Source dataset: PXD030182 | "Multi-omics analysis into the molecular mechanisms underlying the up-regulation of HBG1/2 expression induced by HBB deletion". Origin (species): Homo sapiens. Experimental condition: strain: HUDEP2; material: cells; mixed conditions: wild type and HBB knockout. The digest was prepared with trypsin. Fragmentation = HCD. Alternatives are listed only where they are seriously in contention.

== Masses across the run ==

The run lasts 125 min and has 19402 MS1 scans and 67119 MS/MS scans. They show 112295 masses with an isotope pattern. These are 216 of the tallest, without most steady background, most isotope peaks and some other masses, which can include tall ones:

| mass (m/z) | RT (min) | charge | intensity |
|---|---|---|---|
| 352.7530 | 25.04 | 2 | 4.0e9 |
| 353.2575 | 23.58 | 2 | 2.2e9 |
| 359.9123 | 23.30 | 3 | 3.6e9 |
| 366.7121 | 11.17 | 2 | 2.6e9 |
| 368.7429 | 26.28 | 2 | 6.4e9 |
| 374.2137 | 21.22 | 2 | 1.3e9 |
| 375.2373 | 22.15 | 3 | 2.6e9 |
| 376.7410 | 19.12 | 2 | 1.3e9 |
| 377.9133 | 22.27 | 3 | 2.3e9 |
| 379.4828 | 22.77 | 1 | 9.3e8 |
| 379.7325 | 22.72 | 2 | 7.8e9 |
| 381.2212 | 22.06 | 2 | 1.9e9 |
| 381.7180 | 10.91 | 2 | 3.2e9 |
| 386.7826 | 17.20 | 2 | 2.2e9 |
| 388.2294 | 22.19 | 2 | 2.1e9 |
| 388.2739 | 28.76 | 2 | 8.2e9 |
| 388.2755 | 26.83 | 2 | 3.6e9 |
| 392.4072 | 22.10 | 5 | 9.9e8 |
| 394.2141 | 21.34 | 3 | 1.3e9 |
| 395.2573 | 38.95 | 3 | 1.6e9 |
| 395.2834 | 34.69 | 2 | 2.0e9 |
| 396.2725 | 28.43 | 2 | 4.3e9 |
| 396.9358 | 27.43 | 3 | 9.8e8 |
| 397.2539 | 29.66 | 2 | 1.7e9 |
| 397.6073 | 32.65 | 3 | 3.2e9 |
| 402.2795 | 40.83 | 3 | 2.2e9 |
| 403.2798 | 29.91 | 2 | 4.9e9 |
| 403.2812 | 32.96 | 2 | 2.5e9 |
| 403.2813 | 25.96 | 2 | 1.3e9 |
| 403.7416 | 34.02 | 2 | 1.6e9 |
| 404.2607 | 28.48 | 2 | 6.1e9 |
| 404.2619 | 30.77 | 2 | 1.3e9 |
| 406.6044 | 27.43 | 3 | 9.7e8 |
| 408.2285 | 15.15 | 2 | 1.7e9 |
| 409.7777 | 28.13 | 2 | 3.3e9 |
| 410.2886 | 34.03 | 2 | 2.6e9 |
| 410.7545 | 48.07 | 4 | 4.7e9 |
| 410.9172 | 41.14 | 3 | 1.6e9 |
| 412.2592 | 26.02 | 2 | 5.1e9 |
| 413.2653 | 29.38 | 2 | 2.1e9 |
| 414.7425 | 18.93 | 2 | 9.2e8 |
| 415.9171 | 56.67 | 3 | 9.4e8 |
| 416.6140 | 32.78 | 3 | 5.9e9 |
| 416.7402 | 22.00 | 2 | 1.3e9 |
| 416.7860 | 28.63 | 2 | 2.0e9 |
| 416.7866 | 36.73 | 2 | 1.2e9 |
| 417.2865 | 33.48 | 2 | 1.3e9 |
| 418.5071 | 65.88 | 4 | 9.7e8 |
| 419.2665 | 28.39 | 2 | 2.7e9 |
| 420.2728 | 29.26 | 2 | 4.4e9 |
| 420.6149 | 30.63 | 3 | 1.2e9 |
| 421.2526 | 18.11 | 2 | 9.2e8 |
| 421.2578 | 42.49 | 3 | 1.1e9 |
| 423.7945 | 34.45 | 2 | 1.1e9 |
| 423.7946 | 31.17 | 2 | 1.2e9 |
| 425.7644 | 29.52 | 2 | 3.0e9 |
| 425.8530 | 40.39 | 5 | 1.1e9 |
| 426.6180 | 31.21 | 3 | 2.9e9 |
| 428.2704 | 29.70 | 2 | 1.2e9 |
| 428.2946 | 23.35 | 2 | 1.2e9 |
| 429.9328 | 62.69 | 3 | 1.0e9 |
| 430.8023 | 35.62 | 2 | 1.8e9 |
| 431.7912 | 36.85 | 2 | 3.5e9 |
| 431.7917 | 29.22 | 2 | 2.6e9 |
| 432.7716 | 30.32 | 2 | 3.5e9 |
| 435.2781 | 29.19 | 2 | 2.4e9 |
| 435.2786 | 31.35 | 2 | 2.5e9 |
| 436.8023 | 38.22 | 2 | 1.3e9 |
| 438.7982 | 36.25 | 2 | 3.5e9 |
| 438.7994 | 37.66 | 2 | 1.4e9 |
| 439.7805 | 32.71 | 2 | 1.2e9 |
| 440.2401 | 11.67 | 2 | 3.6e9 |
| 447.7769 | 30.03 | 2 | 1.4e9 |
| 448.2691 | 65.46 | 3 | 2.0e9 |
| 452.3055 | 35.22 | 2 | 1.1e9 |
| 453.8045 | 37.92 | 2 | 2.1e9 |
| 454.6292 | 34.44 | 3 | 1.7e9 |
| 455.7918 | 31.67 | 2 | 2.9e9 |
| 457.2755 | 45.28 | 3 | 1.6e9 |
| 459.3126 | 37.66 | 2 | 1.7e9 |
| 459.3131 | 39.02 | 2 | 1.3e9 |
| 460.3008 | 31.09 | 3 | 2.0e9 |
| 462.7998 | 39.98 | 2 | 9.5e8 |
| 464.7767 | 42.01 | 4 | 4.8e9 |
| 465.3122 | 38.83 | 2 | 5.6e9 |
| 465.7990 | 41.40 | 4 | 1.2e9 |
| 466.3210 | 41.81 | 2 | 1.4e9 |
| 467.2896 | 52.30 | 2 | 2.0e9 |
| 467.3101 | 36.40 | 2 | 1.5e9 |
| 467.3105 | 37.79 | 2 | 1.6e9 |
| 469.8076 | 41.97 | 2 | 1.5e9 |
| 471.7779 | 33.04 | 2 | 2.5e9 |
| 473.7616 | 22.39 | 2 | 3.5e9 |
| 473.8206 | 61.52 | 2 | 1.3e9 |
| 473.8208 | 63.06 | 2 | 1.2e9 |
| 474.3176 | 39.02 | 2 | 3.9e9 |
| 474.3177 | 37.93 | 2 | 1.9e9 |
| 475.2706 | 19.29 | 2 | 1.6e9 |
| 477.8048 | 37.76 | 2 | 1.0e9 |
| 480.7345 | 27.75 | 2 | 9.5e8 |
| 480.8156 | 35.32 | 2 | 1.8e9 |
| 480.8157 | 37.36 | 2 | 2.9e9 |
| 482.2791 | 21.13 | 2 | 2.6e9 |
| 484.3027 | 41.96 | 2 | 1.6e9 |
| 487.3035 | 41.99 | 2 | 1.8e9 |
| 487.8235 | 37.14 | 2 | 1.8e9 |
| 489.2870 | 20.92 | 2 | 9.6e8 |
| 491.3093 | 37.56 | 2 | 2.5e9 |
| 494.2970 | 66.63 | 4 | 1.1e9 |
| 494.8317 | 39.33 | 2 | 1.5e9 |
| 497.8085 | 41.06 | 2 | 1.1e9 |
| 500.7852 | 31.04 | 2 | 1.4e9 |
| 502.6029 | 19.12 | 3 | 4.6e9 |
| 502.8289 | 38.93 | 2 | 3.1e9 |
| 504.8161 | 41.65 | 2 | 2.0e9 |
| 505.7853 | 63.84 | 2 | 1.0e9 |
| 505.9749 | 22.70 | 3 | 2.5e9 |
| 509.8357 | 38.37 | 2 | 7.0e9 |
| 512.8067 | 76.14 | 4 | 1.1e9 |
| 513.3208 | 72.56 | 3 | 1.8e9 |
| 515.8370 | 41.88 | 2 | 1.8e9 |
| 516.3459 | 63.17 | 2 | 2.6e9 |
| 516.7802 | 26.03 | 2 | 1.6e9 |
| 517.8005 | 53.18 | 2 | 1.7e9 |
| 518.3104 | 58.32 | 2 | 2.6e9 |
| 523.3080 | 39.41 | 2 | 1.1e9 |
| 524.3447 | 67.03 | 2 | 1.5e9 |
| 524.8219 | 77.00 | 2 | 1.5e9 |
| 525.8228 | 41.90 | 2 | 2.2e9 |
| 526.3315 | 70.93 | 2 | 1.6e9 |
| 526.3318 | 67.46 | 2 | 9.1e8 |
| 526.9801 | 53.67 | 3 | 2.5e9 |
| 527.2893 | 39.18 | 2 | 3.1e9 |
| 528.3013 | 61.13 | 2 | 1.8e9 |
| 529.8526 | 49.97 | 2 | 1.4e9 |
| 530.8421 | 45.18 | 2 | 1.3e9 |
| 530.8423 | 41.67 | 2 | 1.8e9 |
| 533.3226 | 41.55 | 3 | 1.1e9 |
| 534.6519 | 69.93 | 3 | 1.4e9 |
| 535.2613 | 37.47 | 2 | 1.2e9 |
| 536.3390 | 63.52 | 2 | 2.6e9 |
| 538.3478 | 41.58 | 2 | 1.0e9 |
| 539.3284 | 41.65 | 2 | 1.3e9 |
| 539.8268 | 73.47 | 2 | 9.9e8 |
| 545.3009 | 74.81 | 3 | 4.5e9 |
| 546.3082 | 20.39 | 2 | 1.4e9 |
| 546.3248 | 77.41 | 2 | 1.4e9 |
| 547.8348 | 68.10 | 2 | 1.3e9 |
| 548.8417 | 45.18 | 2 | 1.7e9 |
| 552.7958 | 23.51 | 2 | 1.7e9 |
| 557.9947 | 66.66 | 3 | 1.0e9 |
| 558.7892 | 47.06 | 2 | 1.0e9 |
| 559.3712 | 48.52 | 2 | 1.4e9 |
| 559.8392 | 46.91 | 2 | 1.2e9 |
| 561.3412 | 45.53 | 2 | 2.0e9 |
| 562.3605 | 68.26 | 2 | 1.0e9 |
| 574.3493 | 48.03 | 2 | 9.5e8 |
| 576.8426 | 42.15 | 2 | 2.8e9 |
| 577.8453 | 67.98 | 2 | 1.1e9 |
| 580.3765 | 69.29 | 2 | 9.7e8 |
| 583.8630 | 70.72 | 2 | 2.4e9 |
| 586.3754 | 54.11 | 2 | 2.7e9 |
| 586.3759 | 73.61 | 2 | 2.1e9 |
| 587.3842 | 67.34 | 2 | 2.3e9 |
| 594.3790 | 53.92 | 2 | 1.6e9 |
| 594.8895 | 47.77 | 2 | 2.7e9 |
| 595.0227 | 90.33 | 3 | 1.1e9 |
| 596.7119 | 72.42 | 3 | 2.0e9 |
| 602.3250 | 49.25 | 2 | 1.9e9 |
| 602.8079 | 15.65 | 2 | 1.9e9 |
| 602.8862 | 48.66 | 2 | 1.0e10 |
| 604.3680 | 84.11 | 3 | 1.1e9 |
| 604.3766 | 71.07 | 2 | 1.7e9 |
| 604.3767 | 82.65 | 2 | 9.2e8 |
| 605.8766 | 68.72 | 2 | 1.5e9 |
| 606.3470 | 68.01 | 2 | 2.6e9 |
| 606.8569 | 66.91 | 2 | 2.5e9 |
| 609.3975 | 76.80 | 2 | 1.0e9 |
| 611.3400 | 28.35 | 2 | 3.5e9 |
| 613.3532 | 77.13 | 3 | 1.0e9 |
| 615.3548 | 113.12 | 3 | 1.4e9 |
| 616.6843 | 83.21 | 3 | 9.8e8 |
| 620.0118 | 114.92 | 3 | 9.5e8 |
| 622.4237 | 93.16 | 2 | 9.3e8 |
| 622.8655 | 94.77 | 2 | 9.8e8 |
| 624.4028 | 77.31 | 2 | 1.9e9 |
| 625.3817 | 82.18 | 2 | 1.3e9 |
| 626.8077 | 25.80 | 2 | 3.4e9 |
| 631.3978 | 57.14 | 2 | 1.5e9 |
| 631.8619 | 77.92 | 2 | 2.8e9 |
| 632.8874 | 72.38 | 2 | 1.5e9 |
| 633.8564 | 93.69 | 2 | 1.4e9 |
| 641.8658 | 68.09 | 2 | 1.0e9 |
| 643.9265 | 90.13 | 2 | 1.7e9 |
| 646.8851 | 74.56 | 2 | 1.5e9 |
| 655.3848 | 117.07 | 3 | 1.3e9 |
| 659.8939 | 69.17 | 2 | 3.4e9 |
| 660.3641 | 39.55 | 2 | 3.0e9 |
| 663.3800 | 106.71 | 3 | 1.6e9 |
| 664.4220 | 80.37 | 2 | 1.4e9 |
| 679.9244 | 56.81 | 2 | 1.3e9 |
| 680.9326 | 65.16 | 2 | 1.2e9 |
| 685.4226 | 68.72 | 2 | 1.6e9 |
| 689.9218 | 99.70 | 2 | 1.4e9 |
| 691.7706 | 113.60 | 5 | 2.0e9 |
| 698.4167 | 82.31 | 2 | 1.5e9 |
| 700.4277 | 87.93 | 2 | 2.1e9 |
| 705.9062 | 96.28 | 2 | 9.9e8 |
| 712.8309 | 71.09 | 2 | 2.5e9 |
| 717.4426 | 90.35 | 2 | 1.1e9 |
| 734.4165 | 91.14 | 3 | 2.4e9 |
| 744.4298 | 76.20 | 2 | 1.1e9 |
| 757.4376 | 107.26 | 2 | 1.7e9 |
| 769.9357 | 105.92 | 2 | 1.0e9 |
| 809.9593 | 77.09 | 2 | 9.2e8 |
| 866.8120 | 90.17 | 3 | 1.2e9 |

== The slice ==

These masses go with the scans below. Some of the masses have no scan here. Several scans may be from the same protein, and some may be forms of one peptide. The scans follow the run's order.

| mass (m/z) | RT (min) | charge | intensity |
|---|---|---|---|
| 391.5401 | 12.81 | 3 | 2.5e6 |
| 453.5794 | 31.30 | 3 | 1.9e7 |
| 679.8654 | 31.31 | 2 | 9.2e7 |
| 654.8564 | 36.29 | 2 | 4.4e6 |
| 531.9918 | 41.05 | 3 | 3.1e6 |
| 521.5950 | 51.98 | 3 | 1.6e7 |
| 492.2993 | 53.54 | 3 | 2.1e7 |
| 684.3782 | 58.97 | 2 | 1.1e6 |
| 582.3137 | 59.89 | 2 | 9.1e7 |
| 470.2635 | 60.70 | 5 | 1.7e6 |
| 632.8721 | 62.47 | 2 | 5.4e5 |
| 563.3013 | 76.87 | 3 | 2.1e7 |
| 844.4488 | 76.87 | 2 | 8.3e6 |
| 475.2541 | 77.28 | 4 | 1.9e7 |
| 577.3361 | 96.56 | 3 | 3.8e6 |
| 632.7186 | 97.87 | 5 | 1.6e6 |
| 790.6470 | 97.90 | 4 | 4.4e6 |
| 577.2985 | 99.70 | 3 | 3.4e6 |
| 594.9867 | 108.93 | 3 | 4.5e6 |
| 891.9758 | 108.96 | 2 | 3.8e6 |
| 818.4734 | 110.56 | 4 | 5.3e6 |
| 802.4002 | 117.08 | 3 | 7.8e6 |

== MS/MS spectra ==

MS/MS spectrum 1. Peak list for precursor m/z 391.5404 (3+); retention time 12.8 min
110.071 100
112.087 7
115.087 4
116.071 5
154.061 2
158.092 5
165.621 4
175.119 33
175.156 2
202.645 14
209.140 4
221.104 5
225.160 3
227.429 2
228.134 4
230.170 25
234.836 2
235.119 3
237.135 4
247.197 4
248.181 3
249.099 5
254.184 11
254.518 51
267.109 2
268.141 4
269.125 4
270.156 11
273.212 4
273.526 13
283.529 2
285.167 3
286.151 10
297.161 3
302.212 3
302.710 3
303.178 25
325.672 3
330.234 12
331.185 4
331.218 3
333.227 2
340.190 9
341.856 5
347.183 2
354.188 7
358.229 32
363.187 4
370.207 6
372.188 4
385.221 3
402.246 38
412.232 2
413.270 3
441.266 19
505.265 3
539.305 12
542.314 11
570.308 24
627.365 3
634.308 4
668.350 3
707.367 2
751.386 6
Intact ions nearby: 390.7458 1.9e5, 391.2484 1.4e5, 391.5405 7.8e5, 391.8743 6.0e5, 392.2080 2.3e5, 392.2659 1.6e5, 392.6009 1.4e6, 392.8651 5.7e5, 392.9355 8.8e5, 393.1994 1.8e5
Peptide matches:
1) (+229.16)-QM(+15.99)EHVQR (0.99)
Labelled peaks: immonium H (110.071) | immonium R-NH3 (112.087) | y1-NH3 (158.092) | y1 (175.119) | int. HV-CO (209.140) | int. VQ (228.134) | whole tag (230.170) | int. HV (237.135) | int. EH-H2O (249.099) | int. EH (267.109) | y4²⁺ (270.156) | y2-H2O (285.167) | y2-NH3 (286.151) | y2 (303.178) | y5-H2O²⁺ (325.672) | a1 (330.234) | b1 (358.229) | precursor-CH4SO³⁺ (370.207) | y3-NH3 (385.221) | y3 (402.246) | b2-CH4SO (441.266) | b2 (505.265) | y4 (539.305) | b3-CH4SO (570.308) | b3 (634.308) | y5 (668.350) | b4-CH4SO (707.367) | y6-CH4SO (751.386)

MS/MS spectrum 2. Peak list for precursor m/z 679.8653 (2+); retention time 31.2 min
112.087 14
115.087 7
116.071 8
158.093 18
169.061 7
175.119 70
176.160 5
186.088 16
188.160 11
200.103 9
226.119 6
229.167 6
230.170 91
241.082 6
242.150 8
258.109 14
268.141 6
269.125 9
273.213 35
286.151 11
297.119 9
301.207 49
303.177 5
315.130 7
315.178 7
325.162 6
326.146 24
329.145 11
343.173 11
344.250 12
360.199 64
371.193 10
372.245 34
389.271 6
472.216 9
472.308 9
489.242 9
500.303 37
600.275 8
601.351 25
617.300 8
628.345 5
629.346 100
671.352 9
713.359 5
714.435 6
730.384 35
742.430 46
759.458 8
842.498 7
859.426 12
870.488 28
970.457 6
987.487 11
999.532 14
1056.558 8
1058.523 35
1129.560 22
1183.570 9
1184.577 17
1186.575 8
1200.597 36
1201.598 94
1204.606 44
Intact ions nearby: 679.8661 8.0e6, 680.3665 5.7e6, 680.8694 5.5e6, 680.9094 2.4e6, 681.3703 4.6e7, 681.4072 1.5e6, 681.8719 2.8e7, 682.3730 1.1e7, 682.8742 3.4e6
Peptide matches:
1) (+229.16)-AAQELQEGQR (0.99)
Labelled peaks: immonium R-NH3 (112.087) | y1-NH3 (158.093) | y1 (175.119) | int. GQ (186.088) | int. AQ (200.103) | whole tag (230.170) | int. LQ (242.150) | int. QE (258.109) | a1 (273.213) | y2-NH3 (286.151) | int. QEG-H2O (297.119) | b1 (301.207) | y2 (303.177) | int. QEG (315.130) | int. AQE (329.145) | y3-NH3 (343.173) | a2 (344.250) | y3 (360.199) | int. QEL (371.193) | b2 (372.245) | y4-NH3 (472.216) | a3 (472.308) | y4 (489.242) | b3 (500.303) | y5-NH3 (600.275) | a4 (601.351) | y5 (617.300) | b4 (629.346) | precursor-NH3²⁺ (671.352) | y6-NH3 (713.359) | a5 (714.435) | y6 (730.384) | b5 (742.430) | a6 (842.498) | y7 (859.426) | b6 (870.488) | y8-NH3 (970.457) | y8 (987.487) | b7 (999.532) | b8 (1056.558) | y9 (1058.523)

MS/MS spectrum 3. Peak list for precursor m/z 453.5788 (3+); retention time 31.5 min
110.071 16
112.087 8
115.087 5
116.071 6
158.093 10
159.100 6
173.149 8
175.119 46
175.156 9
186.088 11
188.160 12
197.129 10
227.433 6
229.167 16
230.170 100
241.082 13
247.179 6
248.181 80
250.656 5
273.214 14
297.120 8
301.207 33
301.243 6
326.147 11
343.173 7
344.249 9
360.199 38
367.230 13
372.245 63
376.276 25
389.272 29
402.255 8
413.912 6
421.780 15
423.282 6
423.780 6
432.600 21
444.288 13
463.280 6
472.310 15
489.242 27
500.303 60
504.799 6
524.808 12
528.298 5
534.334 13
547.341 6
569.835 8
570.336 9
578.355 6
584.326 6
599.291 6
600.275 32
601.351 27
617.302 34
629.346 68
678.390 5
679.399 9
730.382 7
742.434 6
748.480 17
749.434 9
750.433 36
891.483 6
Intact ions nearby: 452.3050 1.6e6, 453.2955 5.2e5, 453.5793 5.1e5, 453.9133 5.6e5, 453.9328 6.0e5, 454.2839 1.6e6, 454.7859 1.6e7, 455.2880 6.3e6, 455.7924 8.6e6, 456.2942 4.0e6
The same neutral mass as scan 2, in a different charge state and at about the same time. The peaks in common include scan 2's b3, b4, b5, y1, y3, y4, y5 and y6.
Peptide matches:
1) (+229.16)-AAQELQEGQR (0.99)
Labelled peaks: immonium R-NH3 (112.087) | y1-NH3 (158.093) | y1 (175.119) | int. GQ (186.088) | whole tag (230.170) | a1 (273.214) | b1 (301.207) | y3-NH3 (343.173) | a2 (344.249) | y3 (360.199) | b2 (372.245) | a3 (472.310) | y4 (489.242) | b3 (500.303) | y5-H2O (599.291) | y5-NH3 (600.275) | a4 (601.351) | y5 (617.302) | b4 (629.346) | y6 (730.382) | b5 (742.434)

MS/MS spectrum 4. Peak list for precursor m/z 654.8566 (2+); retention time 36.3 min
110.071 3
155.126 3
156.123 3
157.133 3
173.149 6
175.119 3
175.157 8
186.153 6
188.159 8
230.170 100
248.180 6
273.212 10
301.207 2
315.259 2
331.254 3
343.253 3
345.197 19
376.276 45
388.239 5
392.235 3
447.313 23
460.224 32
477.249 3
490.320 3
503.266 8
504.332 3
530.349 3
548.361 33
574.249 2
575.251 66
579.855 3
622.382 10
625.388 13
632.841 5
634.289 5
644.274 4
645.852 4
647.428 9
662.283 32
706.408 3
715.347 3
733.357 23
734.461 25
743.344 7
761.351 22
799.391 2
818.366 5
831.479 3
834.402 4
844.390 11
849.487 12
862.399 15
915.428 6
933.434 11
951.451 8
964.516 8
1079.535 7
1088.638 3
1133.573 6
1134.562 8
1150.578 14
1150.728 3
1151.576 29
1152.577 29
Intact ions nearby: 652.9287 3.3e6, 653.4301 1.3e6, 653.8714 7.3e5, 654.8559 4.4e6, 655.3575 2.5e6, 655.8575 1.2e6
Peptide matches:
1) (+229.16)-DDDSVTAK(+229.16) (0.99)
Labelled peaks: whole tag (230.170) | b1 (345.197) | y1 (376.276) | y2 (447.313) | b2 (460.224) | y3-H2O (530.349) | y3 (548.361) | b3 (575.251) | a4 (634.289) | b4-H2O (644.274) | precursor-H2O²⁺ (645.852) | y4 (647.428) | b4 (662.283) | a5 (733.357) | y5 (734.461) | b5-H2O (743.344) | b5 (761.351) | y6-H2O (831.479) | a6 (834.402) | b6-H2O (844.390) | y6 (849.487) | b6 (862.399) | b7-H2O (915.428) | b7 (933.434) | y7 (964.516)

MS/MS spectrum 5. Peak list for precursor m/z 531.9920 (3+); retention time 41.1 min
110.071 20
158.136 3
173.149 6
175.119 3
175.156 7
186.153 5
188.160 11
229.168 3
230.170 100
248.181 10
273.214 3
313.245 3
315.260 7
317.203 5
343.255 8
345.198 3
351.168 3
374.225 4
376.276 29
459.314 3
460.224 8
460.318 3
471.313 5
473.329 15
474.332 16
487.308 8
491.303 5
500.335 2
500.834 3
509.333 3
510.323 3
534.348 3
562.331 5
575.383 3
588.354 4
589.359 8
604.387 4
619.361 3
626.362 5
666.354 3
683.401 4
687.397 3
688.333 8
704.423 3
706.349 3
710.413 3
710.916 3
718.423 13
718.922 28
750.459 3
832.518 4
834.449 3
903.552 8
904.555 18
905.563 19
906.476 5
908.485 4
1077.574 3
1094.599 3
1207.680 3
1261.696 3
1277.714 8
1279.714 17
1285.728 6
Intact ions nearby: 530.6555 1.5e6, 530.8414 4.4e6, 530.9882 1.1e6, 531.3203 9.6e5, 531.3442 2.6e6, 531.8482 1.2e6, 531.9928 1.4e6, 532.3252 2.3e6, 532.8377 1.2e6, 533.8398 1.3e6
Peptide matches:
1) [+229.1629]-LQSEC[+71.0371]K[+229.1629]K[+229.1629] (0.90)
Labelled peaks: whole tag (230.170) | a1 (315.260) | b1 (343.255) | y1 (376.276) | b2 (471.313) | y5²⁺ (562.331) | y6²⁺ (626.362)

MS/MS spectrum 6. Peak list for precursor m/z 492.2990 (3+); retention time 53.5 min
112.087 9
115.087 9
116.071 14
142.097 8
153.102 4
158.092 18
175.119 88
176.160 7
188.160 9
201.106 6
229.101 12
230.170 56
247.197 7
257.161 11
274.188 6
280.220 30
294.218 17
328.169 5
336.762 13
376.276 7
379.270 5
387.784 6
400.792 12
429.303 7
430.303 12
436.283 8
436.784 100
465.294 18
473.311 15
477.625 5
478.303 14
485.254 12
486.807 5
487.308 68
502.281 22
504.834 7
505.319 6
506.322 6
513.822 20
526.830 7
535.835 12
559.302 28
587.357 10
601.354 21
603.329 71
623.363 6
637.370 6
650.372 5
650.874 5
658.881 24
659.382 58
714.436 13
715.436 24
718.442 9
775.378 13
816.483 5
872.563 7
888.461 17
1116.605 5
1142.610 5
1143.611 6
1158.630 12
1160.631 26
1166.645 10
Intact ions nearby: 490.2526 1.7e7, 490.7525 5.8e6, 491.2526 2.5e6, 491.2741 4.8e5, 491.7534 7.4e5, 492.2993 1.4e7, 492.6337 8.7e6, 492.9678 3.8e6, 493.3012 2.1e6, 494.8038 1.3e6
Peptide matches:
1) (+229.16)-K(+229.16)IGDTPMVR (0.99)
Labelled peaks: immonium R-NH3 (112.087) | y1-NH3 (158.092) | y1 (175.119) | int. PM-CO (201.106) | int. PM (229.101) | whole tag (230.170) | y2-NH3 (257.161) | y2 (274.188) | b1²⁺ (294.218) | int. PMV (328.169) | b3²⁺ (379.270) | b4²⁺ (436.784) | b5-H2O²⁺ (478.303) | y4-NH3 (485.254) | b5²⁺ (487.308) | y4 (502.281) | b6-H2O²⁺ (526.830) | b6²⁺ (535.835) | b7²⁺ (601.354) | y5 (603.329) | y7 (775.378) | b4 (872.563) | y8 (888.461)

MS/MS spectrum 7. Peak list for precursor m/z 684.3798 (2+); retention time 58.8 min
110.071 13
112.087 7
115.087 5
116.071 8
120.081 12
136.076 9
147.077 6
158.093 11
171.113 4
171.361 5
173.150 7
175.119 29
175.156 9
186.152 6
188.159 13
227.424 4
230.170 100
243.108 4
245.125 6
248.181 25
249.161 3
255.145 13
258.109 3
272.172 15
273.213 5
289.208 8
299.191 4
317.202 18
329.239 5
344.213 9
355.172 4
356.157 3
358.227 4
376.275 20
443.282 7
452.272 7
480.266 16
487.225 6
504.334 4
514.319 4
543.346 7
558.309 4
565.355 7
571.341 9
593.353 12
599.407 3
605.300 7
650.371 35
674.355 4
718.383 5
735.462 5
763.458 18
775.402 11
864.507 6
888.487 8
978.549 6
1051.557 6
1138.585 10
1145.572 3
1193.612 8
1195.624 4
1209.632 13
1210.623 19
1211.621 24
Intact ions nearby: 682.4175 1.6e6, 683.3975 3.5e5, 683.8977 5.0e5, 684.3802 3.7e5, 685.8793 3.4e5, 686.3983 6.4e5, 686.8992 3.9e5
Peptide matches:
1) (+229.16)-SYLGLTNQSR (0.99)
Labelled peaks: immonium R-NH3 (112.087) | immonium Y (136.076) | y1-NH3 (158.093) | y1 (175.119) | whole tag (230.170) | y2-NH3 (245.125) | a1 (289.208) | b1 (317.202) | a2 (452.272) | b2 (480.266) | y4-NH3 (487.225) | a3 (565.355) | b3 (593.353) | y5 (605.300) | b4 (650.371) | y6 (718.383) | a5 (735.462) | b5 (763.458) | y7 (775.402) | b6 (864.507) | y8 (888.487) | b7 (978.549) | y9 (1051.557)

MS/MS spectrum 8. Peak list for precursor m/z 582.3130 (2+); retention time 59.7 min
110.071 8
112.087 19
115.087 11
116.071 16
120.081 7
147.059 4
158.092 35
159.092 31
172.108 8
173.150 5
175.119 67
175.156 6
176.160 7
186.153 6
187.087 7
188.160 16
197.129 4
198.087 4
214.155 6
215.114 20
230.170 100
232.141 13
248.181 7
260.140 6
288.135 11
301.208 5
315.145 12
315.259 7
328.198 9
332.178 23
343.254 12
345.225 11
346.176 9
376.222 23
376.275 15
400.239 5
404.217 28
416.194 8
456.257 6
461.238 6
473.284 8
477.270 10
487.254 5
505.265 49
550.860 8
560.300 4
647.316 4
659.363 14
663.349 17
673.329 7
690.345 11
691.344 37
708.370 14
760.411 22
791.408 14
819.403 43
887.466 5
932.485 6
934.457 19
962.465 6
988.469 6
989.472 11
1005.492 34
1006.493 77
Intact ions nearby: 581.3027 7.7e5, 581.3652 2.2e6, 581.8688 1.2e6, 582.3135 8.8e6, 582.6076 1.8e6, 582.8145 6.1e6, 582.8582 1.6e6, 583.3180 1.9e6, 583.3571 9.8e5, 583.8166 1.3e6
Peptide matches:
1) [+229.1629]-C[+71.0371]TWQLGR (0.90)
Labelled peaks: immonium R-NH3 (112.087) | y1-NH3 (158.092) | immonium W (159.092) | y1 (175.119) | y2-NH3 (215.114) | whole tag (230.170) | y2 (232.141) | int. TW-CO (260.140) | int. TW (288.135) | int. WQ (315.145) | y3-NH3 (328.198) | y3 (345.225) | a1 (376.222) | b1 (404.217) | int. TWQ (416.194) | y4-NH3 (456.257) | y4 (473.284) | a2 (477.270) | b2-H2O (487.254) | b2 (505.265) | y5 (659.363) | a3 (663.349) | b3-H2O (673.329) | b3 (691.344) | y6 (760.411) | a4 (791.408) | b4 (819.403) | b5 (932.485)

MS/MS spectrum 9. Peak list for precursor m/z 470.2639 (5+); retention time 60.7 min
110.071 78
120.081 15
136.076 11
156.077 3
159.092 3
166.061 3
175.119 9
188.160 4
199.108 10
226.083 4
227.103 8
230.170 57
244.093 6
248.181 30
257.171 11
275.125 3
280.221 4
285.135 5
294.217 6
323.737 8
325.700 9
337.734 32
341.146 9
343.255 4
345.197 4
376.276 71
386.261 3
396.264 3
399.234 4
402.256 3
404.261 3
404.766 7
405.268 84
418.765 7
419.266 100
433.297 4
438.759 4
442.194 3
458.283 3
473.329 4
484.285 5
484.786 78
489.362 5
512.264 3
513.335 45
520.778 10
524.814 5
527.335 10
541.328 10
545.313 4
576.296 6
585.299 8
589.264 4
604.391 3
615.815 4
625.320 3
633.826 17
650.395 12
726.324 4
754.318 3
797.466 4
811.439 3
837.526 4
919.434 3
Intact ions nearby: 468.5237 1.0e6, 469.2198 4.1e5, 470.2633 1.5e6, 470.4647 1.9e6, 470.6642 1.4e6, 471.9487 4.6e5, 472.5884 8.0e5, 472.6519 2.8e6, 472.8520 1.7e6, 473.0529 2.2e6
Peptide matches:
1) (+229.16)-K(+229.16)SYMIPENEFHHK(+229.16) (0.99)
Labelled peaks: immonium H (110.071) | immonium F (120.081) | immonium Y (136.076) | int. PE-CO (199.108) | int. EN-H2O (226.083) | int. PE (227.103) | whole tag (230.170) | int. EN (244.093) | y2²⁺ (257.171) | int. HH (275.125) | int. FH (285.135) | b1²⁺ (294.217) | y3²⁺ (325.700) | b2²⁺ (337.734) | int. PEN (341.146) | y1 (376.276) | y4²⁺ (399.234) | b3²⁺ (419.266) | b4²⁺ (484.786) | y6-NH3²⁺ (512.264) | y2 (513.335) | y6²⁺ (520.778) | b5²⁺ (541.328) | y7-H2O²⁺ (576.296) | y7²⁺ (585.299) | y8²⁺ (633.826) | y3 (650.395) | int. PENEFH (754.318) | y4 (797.466) | b3 (837.526)

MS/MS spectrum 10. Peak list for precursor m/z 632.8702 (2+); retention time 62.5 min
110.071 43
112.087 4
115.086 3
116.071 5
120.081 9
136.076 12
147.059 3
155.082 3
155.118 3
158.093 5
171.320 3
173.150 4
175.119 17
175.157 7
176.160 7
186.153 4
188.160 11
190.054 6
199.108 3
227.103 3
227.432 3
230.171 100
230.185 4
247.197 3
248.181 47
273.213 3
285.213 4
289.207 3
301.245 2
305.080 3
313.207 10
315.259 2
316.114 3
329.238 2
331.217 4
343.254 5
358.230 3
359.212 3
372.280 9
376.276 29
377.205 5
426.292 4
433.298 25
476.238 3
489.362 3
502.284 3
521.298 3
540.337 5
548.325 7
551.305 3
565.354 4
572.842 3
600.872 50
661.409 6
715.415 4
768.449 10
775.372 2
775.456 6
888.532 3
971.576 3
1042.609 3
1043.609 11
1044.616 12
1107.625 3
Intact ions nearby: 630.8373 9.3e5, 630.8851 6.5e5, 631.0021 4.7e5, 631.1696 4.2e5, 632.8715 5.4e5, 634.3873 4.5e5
Peptide matches:
1) (+229.16)-M(+15.99)INIDGK(+229.16) (0.90)
Labelled peaks: whole tag (230.171) | y1 (376.276) | b1 (377.205) | b2-CH4SO (426.292) | y2 (433.298) | b3-CH4SO (540.337) | y3 (548.325) | precursor-CH4SO²⁺ (600.872) | y4 (661.409) | b5-CH4SO (768.449) | y5 (775.456) | y6 (888.532)

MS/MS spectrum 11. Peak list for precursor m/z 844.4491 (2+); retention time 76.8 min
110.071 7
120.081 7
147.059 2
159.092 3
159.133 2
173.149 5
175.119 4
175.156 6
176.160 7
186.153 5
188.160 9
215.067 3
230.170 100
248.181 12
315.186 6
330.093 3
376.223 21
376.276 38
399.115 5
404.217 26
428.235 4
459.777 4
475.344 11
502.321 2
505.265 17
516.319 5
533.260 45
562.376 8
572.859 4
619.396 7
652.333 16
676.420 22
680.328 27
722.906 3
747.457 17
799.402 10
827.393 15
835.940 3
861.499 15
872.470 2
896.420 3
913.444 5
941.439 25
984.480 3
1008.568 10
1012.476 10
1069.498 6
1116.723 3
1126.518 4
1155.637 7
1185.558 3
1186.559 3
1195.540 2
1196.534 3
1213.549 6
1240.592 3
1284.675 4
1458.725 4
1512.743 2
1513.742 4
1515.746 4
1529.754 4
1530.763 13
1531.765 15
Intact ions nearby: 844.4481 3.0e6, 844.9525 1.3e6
Peptide matches:
1) [+229.1629]-C[+71.0371]EFFNAGGSVK[+229.1629] (0.90)
Labelled peaks: immonium F (120.081) | whole tag (230.170) | a1 (376.223) | y1 (376.276) | b1 (404.217) | y2 (475.344) | a2 (505.265) | b2 (533.260) | y3 (562.376) | y4 (619.396) | a3 (652.333) | y5 (676.420) | b3 (680.328) | y6 (747.457) | a4 (799.402) | b4 (827.393) | precursor-NH3²⁺ (835.940) | y7 (861.499) | a5 (913.444) | b5 (941.439) | a6 (984.480) | y8 (1008.568) | b6 (1012.476) | b7 (1069.498) | b8 (1126.518) | y9 (1155.637) | a9 (1185.558) | a9 M+1 (1186.559) | b9-H2O (1195.540) | b9-NH3 (1196.534) | b9 (1213.549) | y10 (1284.675)

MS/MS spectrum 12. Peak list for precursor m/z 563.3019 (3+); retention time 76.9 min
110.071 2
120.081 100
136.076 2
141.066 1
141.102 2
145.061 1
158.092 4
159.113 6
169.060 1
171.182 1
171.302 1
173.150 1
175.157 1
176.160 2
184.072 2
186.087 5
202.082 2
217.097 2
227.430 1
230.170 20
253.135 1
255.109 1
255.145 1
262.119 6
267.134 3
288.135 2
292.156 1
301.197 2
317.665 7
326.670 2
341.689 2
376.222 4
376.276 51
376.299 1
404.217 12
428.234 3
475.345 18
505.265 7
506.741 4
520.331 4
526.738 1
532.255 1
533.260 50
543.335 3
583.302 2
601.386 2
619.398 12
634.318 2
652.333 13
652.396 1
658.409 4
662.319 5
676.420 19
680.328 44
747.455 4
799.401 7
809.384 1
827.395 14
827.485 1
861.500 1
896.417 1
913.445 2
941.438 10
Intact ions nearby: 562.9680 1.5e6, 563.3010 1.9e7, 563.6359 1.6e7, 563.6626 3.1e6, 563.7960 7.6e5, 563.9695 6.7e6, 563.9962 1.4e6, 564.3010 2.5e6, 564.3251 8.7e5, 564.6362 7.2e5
The same neutral mass as scan 11, at another charge and at about the same time. The peaks in common include that scan's b4, b5, y1, y2, y4, y5, y6 and y7.
Peptide matches:
1) [+229.1629]-C[+71.0371]EFFNAGGSVK[+229.1629] (0.90)
Labelled peaks: immonium F (120.081) | int. GS (145.061) | int. NA-CO (158.092) | int. GGS-H2O (184.072) | int. NA (186.087) | int. GGS (202.082) | whole tag (230.170) | int. FN (262.119) | y4-H2O²⁺ (301.197) | a1 (376.222) | y1 (376.276) | b1 (404.217) | y2 (475.345) | a2 (505.265) | b2 (533.260) | y4-H2O (601.386) | y4 (619.398) | a3 (652.333) | y5-H2O (658.409) | b3-H2O (662.319) | y5 (676.420) | b3 (680.328) | y6 (747.455) | a4 (799.401) | b4-H2O (809.384) | b4 (827.395) | y7 (861.500) | a5 (913.445) | b5 (941.438)

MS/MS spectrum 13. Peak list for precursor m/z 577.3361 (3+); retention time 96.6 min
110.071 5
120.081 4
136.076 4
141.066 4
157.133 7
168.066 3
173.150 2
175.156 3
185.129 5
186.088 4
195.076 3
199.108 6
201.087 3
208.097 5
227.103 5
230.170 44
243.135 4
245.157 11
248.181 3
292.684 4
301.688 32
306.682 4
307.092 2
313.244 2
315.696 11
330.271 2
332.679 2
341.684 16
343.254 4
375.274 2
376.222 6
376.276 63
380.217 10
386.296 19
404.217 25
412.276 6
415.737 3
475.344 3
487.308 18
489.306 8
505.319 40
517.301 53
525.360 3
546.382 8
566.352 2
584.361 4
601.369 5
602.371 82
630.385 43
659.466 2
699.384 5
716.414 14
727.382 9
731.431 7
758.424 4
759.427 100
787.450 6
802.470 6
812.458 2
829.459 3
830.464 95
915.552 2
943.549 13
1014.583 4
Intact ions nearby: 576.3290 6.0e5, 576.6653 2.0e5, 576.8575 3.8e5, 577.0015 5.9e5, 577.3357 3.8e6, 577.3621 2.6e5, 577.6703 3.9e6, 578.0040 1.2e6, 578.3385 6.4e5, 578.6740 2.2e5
Peptide matches:
1) [+229.1629]-C[+71.0371]IIEALANPEK[+229.1629] (0.90)
Labelled peaks: int. AL-CO (157.133) | int. AL (185.129) | int. AN (186.088) | int. PE-CO (199.108) | int. EA (201.087) | int. PE (227.103) | whole tag (230.170) | int. IE (243.135) | y3-H2O²⁺ (292.684) | y3²⁺ (301.688) | a1 (376.222) | y1 (376.276) | b1 (404.217) | y2-H2O (487.308) | a2 (489.306) | y2 (505.319) | b2 (517.301) | y3-H2O (584.361) | y3 (602.371) | b3 (630.385) | y4-NH3 (699.384) | y4 (716.414) | a4 (731.431) | b4 (759.427) | y5 (787.450) | a5 (802.470) | b5-H2O (812.458) | b5 (830.464) | a6 (915.552) | b6 (943.549) | b7 (1014.583)

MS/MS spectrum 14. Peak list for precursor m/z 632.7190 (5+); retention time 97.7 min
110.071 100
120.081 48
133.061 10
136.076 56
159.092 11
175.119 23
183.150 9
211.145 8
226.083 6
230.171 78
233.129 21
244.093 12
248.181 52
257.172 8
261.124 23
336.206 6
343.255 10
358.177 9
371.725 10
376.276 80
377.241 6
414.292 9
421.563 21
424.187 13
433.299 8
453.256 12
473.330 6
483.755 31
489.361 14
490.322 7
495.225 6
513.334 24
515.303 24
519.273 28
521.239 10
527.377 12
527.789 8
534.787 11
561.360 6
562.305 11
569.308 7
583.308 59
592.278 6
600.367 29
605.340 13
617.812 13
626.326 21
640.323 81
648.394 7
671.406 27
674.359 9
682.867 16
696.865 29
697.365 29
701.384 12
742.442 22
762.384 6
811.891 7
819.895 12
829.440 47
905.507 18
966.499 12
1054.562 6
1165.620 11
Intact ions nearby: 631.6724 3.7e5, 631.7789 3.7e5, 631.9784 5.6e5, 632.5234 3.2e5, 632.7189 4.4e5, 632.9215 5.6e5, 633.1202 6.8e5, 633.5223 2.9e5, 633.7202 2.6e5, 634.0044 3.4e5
Peptide matches:
1) (+229.16)-IGDWQHAQNIMDQMPPYYAASHK(+229.16) (0.99)
Labelled peaks: immonium H (110.071) | immonium Y (136.076) | immonium W (159.092) | whole tag (230.171) | int. PY-CO (233.129) | int. DQ (244.093) | y2²⁺ (257.172) | int. PY (261.124) | y4²⁺ (336.206) | b1 (343.255) | int. PPY (358.177) | y5²⁺ (371.725) | y1 (376.276) | y9³⁺ (421.563) | int. PYY (424.187) | y6²⁺ (453.256) | b6²⁺ (483.755) | int. PYYA (495.225) | y2 (513.334) | b3 (515.303) | b7²⁺ (519.273) | int. PPYY (521.239) | y7²⁺ (534.787) | int. PPYYA (592.278) | y3 (600.367) | b9²⁺ (640.323) | y4 (671.406) | b10²⁺ (696.865) | y10²⁺ (697.365) | b4 (701.384) | y5 (742.442) | b11²⁺ (762.384) | b12²⁺ (819.895) | b5 (829.440) | y6 (905.507) | b6 (966.499) | y8 (1165.620)

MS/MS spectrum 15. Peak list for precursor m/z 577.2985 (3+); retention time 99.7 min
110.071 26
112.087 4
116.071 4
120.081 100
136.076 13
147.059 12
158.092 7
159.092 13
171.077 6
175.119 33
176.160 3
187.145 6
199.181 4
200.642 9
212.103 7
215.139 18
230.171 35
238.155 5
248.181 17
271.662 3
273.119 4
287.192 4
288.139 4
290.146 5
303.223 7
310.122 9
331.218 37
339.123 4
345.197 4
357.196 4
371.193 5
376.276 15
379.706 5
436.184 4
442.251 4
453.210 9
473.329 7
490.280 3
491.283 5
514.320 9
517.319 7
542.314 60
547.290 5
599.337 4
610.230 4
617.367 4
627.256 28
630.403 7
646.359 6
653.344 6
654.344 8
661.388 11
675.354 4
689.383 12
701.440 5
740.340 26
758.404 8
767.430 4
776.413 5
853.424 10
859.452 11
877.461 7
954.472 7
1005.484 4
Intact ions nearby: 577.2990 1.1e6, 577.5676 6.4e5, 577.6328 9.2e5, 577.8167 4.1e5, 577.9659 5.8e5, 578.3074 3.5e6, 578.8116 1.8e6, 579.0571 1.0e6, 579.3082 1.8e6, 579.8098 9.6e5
Peptide matches:
1) [+229.1629]-TPNFSTLLC[+71.0371]YDR (0.90)
Labelled peaks: immonium R-NH3 (112.087) | immonium F (120.081) | immonium Y (136.076) | y1-NH3 (158.092) | y1 (175.119) | int. TL-CO (187.145) | int. PN (212.103) | int. TL (215.139) | whole tag (230.171) | y2-NH3 (273.119) | int. LC[+71.0371] (288.139) | y2 (290.146) | a1 (303.223) | b1 (331.218) | y3-NH3 (436.184) | y3 (453.210) | a3 (514.320) | b3 (542.314) | y4-NH3 (610.230) | y4 (627.256) | a4 (661.388) | b4 (689.383) | y5 (740.340) | b5-H2O (758.404) | b5 (776.413) | y6 (853.424) | b6-H2O (859.452) | b6 (877.461) | y7 (954.472)

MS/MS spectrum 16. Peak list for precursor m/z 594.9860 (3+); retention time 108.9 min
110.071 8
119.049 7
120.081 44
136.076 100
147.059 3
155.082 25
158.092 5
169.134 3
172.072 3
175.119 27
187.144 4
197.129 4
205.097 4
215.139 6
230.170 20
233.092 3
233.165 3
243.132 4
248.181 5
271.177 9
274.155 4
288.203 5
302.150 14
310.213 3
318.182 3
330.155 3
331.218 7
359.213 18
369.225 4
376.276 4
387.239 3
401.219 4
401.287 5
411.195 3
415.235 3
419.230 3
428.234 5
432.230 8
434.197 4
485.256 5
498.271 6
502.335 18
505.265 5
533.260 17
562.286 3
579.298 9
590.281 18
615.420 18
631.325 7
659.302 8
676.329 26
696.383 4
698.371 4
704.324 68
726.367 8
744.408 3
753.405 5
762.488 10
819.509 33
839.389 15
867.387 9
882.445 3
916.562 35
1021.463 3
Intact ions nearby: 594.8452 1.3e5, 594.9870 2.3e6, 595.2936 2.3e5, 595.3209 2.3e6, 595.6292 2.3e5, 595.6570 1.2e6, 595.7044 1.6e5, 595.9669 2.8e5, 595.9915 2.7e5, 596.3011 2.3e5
Peptide matches:
1) [+229.1629]-EC[+71.0371]GNYPGFLTILR (0.90)
Labelled peaks: immonium F (120.081) | immonium Y (136.076) | int. PG (155.082) | y1-NH3 (158.092) | int. GN (172.072) | y1 (175.119) | int. LT-CO (187.144) | int. LT-H2O (197.129) | int. GF (205.097) | int. LT (215.139) | whole tag (230.170) | y2-NH3 (271.177) | y2 (288.203) | int. PGF (302.150) | int. GFL (318.182) | a1 (331.218) | b1 (359.213) | y3 (401.287) | int. PGFL (415.235) | int. GFLT (419.230) | y4 (502.335) | a2 (505.265) | b2 (533.260) | a3 (562.286) | b3 (590.281) | y5 (615.420) | a4 (676.329) | b4 (704.324) | y6 (762.488) | y7 (819.509) | a5 (839.389) | b5 (867.387) | y8 (916.562) | b7 (1021.463)

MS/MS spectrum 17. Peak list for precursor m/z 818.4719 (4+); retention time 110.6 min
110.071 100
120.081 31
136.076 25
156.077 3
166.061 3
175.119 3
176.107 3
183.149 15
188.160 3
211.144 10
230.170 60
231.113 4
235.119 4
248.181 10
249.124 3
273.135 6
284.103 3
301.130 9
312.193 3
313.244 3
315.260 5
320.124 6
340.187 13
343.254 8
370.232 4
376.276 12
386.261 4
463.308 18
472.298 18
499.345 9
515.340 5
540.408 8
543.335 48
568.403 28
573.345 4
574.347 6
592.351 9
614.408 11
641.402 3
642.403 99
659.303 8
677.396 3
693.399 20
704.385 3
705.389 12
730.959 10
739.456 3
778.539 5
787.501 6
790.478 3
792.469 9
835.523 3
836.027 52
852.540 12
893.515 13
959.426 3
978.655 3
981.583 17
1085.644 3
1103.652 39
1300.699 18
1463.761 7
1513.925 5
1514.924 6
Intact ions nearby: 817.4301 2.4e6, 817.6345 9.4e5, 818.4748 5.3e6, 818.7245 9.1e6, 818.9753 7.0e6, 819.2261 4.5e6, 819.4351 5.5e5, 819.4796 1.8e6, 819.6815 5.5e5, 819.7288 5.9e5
Peptide matches:
1) (+229.16)-LEAVPLEFGDYHPLK(+229.16)PITVTESK(+229.16) (0.99)
Labelled peaks: immonium H (110.071) | immonium F (120.081) | immonium Y (136.076) | int. PL-CO (183.149) | int. PL (211.144) | whole tag (230.170) | int. HP (235.119) | int. YH-CO (273.135) | int. YH (301.130) | int. PIT (312.193) | a1 (315.260) | int. FGD (320.124) | int. PLE (340.187) | b1 (343.254) | y1 (376.276) | y2 (463.308) | b2 (472.298) | a3 (515.340) | b3 (543.335) | int. PLK(+229.16) (568.403) | y3 (592.351) | a4 (614.408) | b4 (642.403) | int. PLEFGD (659.303) | y4 (693.399) | y9²⁺ (730.959) | b5 (739.456) | int. PLK(+229.16)PI (778.539) | y10²⁺ (787.501) | y5 (792.469) | y11²⁺ (836.027) | b6 (852.540) | y6 (893.515) | b7 (981.583) | y8-H2O (1085.644) | y8 (1103.652) | b10 (1300.699) | b11 (1463.761)

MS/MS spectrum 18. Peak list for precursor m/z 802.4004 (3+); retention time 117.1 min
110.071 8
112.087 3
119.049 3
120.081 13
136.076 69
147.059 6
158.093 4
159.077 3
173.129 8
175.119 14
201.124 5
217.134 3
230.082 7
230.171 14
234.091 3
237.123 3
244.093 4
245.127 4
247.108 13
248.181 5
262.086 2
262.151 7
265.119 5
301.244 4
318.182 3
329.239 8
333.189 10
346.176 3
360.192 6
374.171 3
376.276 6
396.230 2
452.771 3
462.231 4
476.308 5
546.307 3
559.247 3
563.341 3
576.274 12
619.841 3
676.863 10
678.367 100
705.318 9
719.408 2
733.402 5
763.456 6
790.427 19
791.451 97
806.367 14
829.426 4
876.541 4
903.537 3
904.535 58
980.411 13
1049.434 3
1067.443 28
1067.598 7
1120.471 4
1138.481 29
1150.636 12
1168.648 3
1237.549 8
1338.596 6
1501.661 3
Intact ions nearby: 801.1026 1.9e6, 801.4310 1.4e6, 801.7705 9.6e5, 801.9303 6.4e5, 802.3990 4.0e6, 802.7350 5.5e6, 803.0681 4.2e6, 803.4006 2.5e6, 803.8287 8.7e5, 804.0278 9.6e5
Peptide matches:
1) [+229.1629]-VFSDIIYTVASC[+71.0371]TENEASR (0.90)
Labelled peaks: immonium R-NH3 (112.087) | immonium F (120.081) | immonium Y (136.076) | y1-NH3 (158.093) | int. AS (159.077) | int. TV-CO (173.129) | y1 (175.119) | int. TV (201.124) | whole tag (230.171) | int. SC[+71.0371]-CO (234.091) | int. YT-CO (237.123) | int. EN (244.093) | y2-NH3 (245.127) | int. YT-H2O (247.108) | int. SC[+71.0371] (262.086) | y2 (262.151) | int. YT (265.119) | a1 (301.244) | b1 (329.239) | y3 (333.189) | y4 (462.231) | b2 (476.308) | y5-NH3 (559.247) | b3 (563.341) | y5 (576.274) | b4 (678.367) | y6 (705.318) | a5 (763.456) | b5 (791.451) | y7 (806.367) | a6 (876.541) | b6 (904.535) | y8 (980.411) | y9-H2O (1049.434) | y9 (1067.443) | b7 (1067.598) | y10-H2O (1120.471) | y10 (1138.481) | b8-H2O (1150.636) | b8 (1168.648) | y11 (1237.549) | y12 (1338.596) | y13 (1501.661)

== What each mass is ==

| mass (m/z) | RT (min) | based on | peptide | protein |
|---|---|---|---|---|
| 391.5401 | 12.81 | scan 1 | (+229.16)-QM(+15.99)EHVQR | THOC2 |
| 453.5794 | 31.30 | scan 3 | (+229.16)-AAQELQEGQR | CBS |
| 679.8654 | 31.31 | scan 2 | (+229.16)-AAQELQEGQR | CBS |
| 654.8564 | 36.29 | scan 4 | (+229.16)-DDDSVTAK(+229.16) | GIT2 |
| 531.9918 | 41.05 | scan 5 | [+229.1629]-LQSEC[+71.0371]K[+229.1629]K[+229.1629] | GIT2 |
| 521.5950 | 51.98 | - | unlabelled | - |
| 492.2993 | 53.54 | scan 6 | (+229.16)-K(+229.16)IGDTPMVR | CBS |
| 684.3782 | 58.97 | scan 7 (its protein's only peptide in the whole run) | (+229.16)-SYLGLTNQSR | ZNF649 (rests on one peptide) |
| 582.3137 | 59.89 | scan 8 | [+229.1629]-C[+71.0371]TWQLGR | CBS |
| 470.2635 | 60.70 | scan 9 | (+229.16)-K(+229.16)SYMIPENEFHHK(+229.16) | THOC2 |
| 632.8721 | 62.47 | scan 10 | (+229.16)-M(+15.99)INIDGK(+229.16) | VPS35L |
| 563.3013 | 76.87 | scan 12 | [+229.1629]-C[+71.0371]EFFNAGGSVK[+229.1629] | CBS |
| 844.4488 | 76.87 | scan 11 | [+229.1629]-C[+71.0371]EFFNAGGSVK[+229.1629] | CBS |
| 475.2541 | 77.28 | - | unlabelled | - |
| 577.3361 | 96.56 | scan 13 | [+229.1629]-C[+71.0371]IIEALANPEK[+229.1629] | THOC2 |
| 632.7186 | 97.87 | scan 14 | (+229.16)-IGDWQHAQNIMDQMPPYYAASHK(+229.16) | THOC2 |
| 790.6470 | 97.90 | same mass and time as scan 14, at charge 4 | (+229.16)-IGDWQHAQNIMDQMPPYYAASHK(+229.16) | THOC2 |
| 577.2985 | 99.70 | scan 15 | [+229.1629]-TPNFSTLLC[+71.0371]YDR | THOC2 |
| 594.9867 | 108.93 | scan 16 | [+229.1629]-EC[+71.0371]GNYPGFLTILR | THOC2 |
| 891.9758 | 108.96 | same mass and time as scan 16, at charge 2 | [+229.1629]-EC[+71.0371]GNYPGFLTILR | THOC2 |
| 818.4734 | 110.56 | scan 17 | (+229.16)-LEAVPLEFGDYHPLK(+229.16)PITVTESK(+229.16) | VPS35L |
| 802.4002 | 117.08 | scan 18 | [+229.1629]-VFSDIIYTVASC[+71.0371]TENEASR | THOC2 |

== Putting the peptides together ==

- Scans 1, 9, 13, 14, 15, 16 and 18: 7 peptides of THO complex subunit 2 (THOC2, Q8NI27). These scans cover residues 355-377, 615-625, 945-951, 1008-1038, 1063-1075 and 1177-1189 of its 1593 residues.
- Scans 2, 3, 6, 8, 11 and 12: 4 peptides of Cystathionine beta-synthase (CBS, P35520). These scans cover residues 52-58, 83-91, 109-119 and 360-369 of its 551 residues.
- Scans 4 and 5: 2 peptides of ARF GTPase-activating protein GIT2 (GIT2, Q14161). These scans cover residues 124-131 and 710-716 of its 759 residues.
- Scans 10 and 17: 2 peptides of VPS35 endosomal protein-sorting factor-like (VPS35L, Q7Z3J2). These scans cover residues 22-44 and 758-764 of its 963 residues.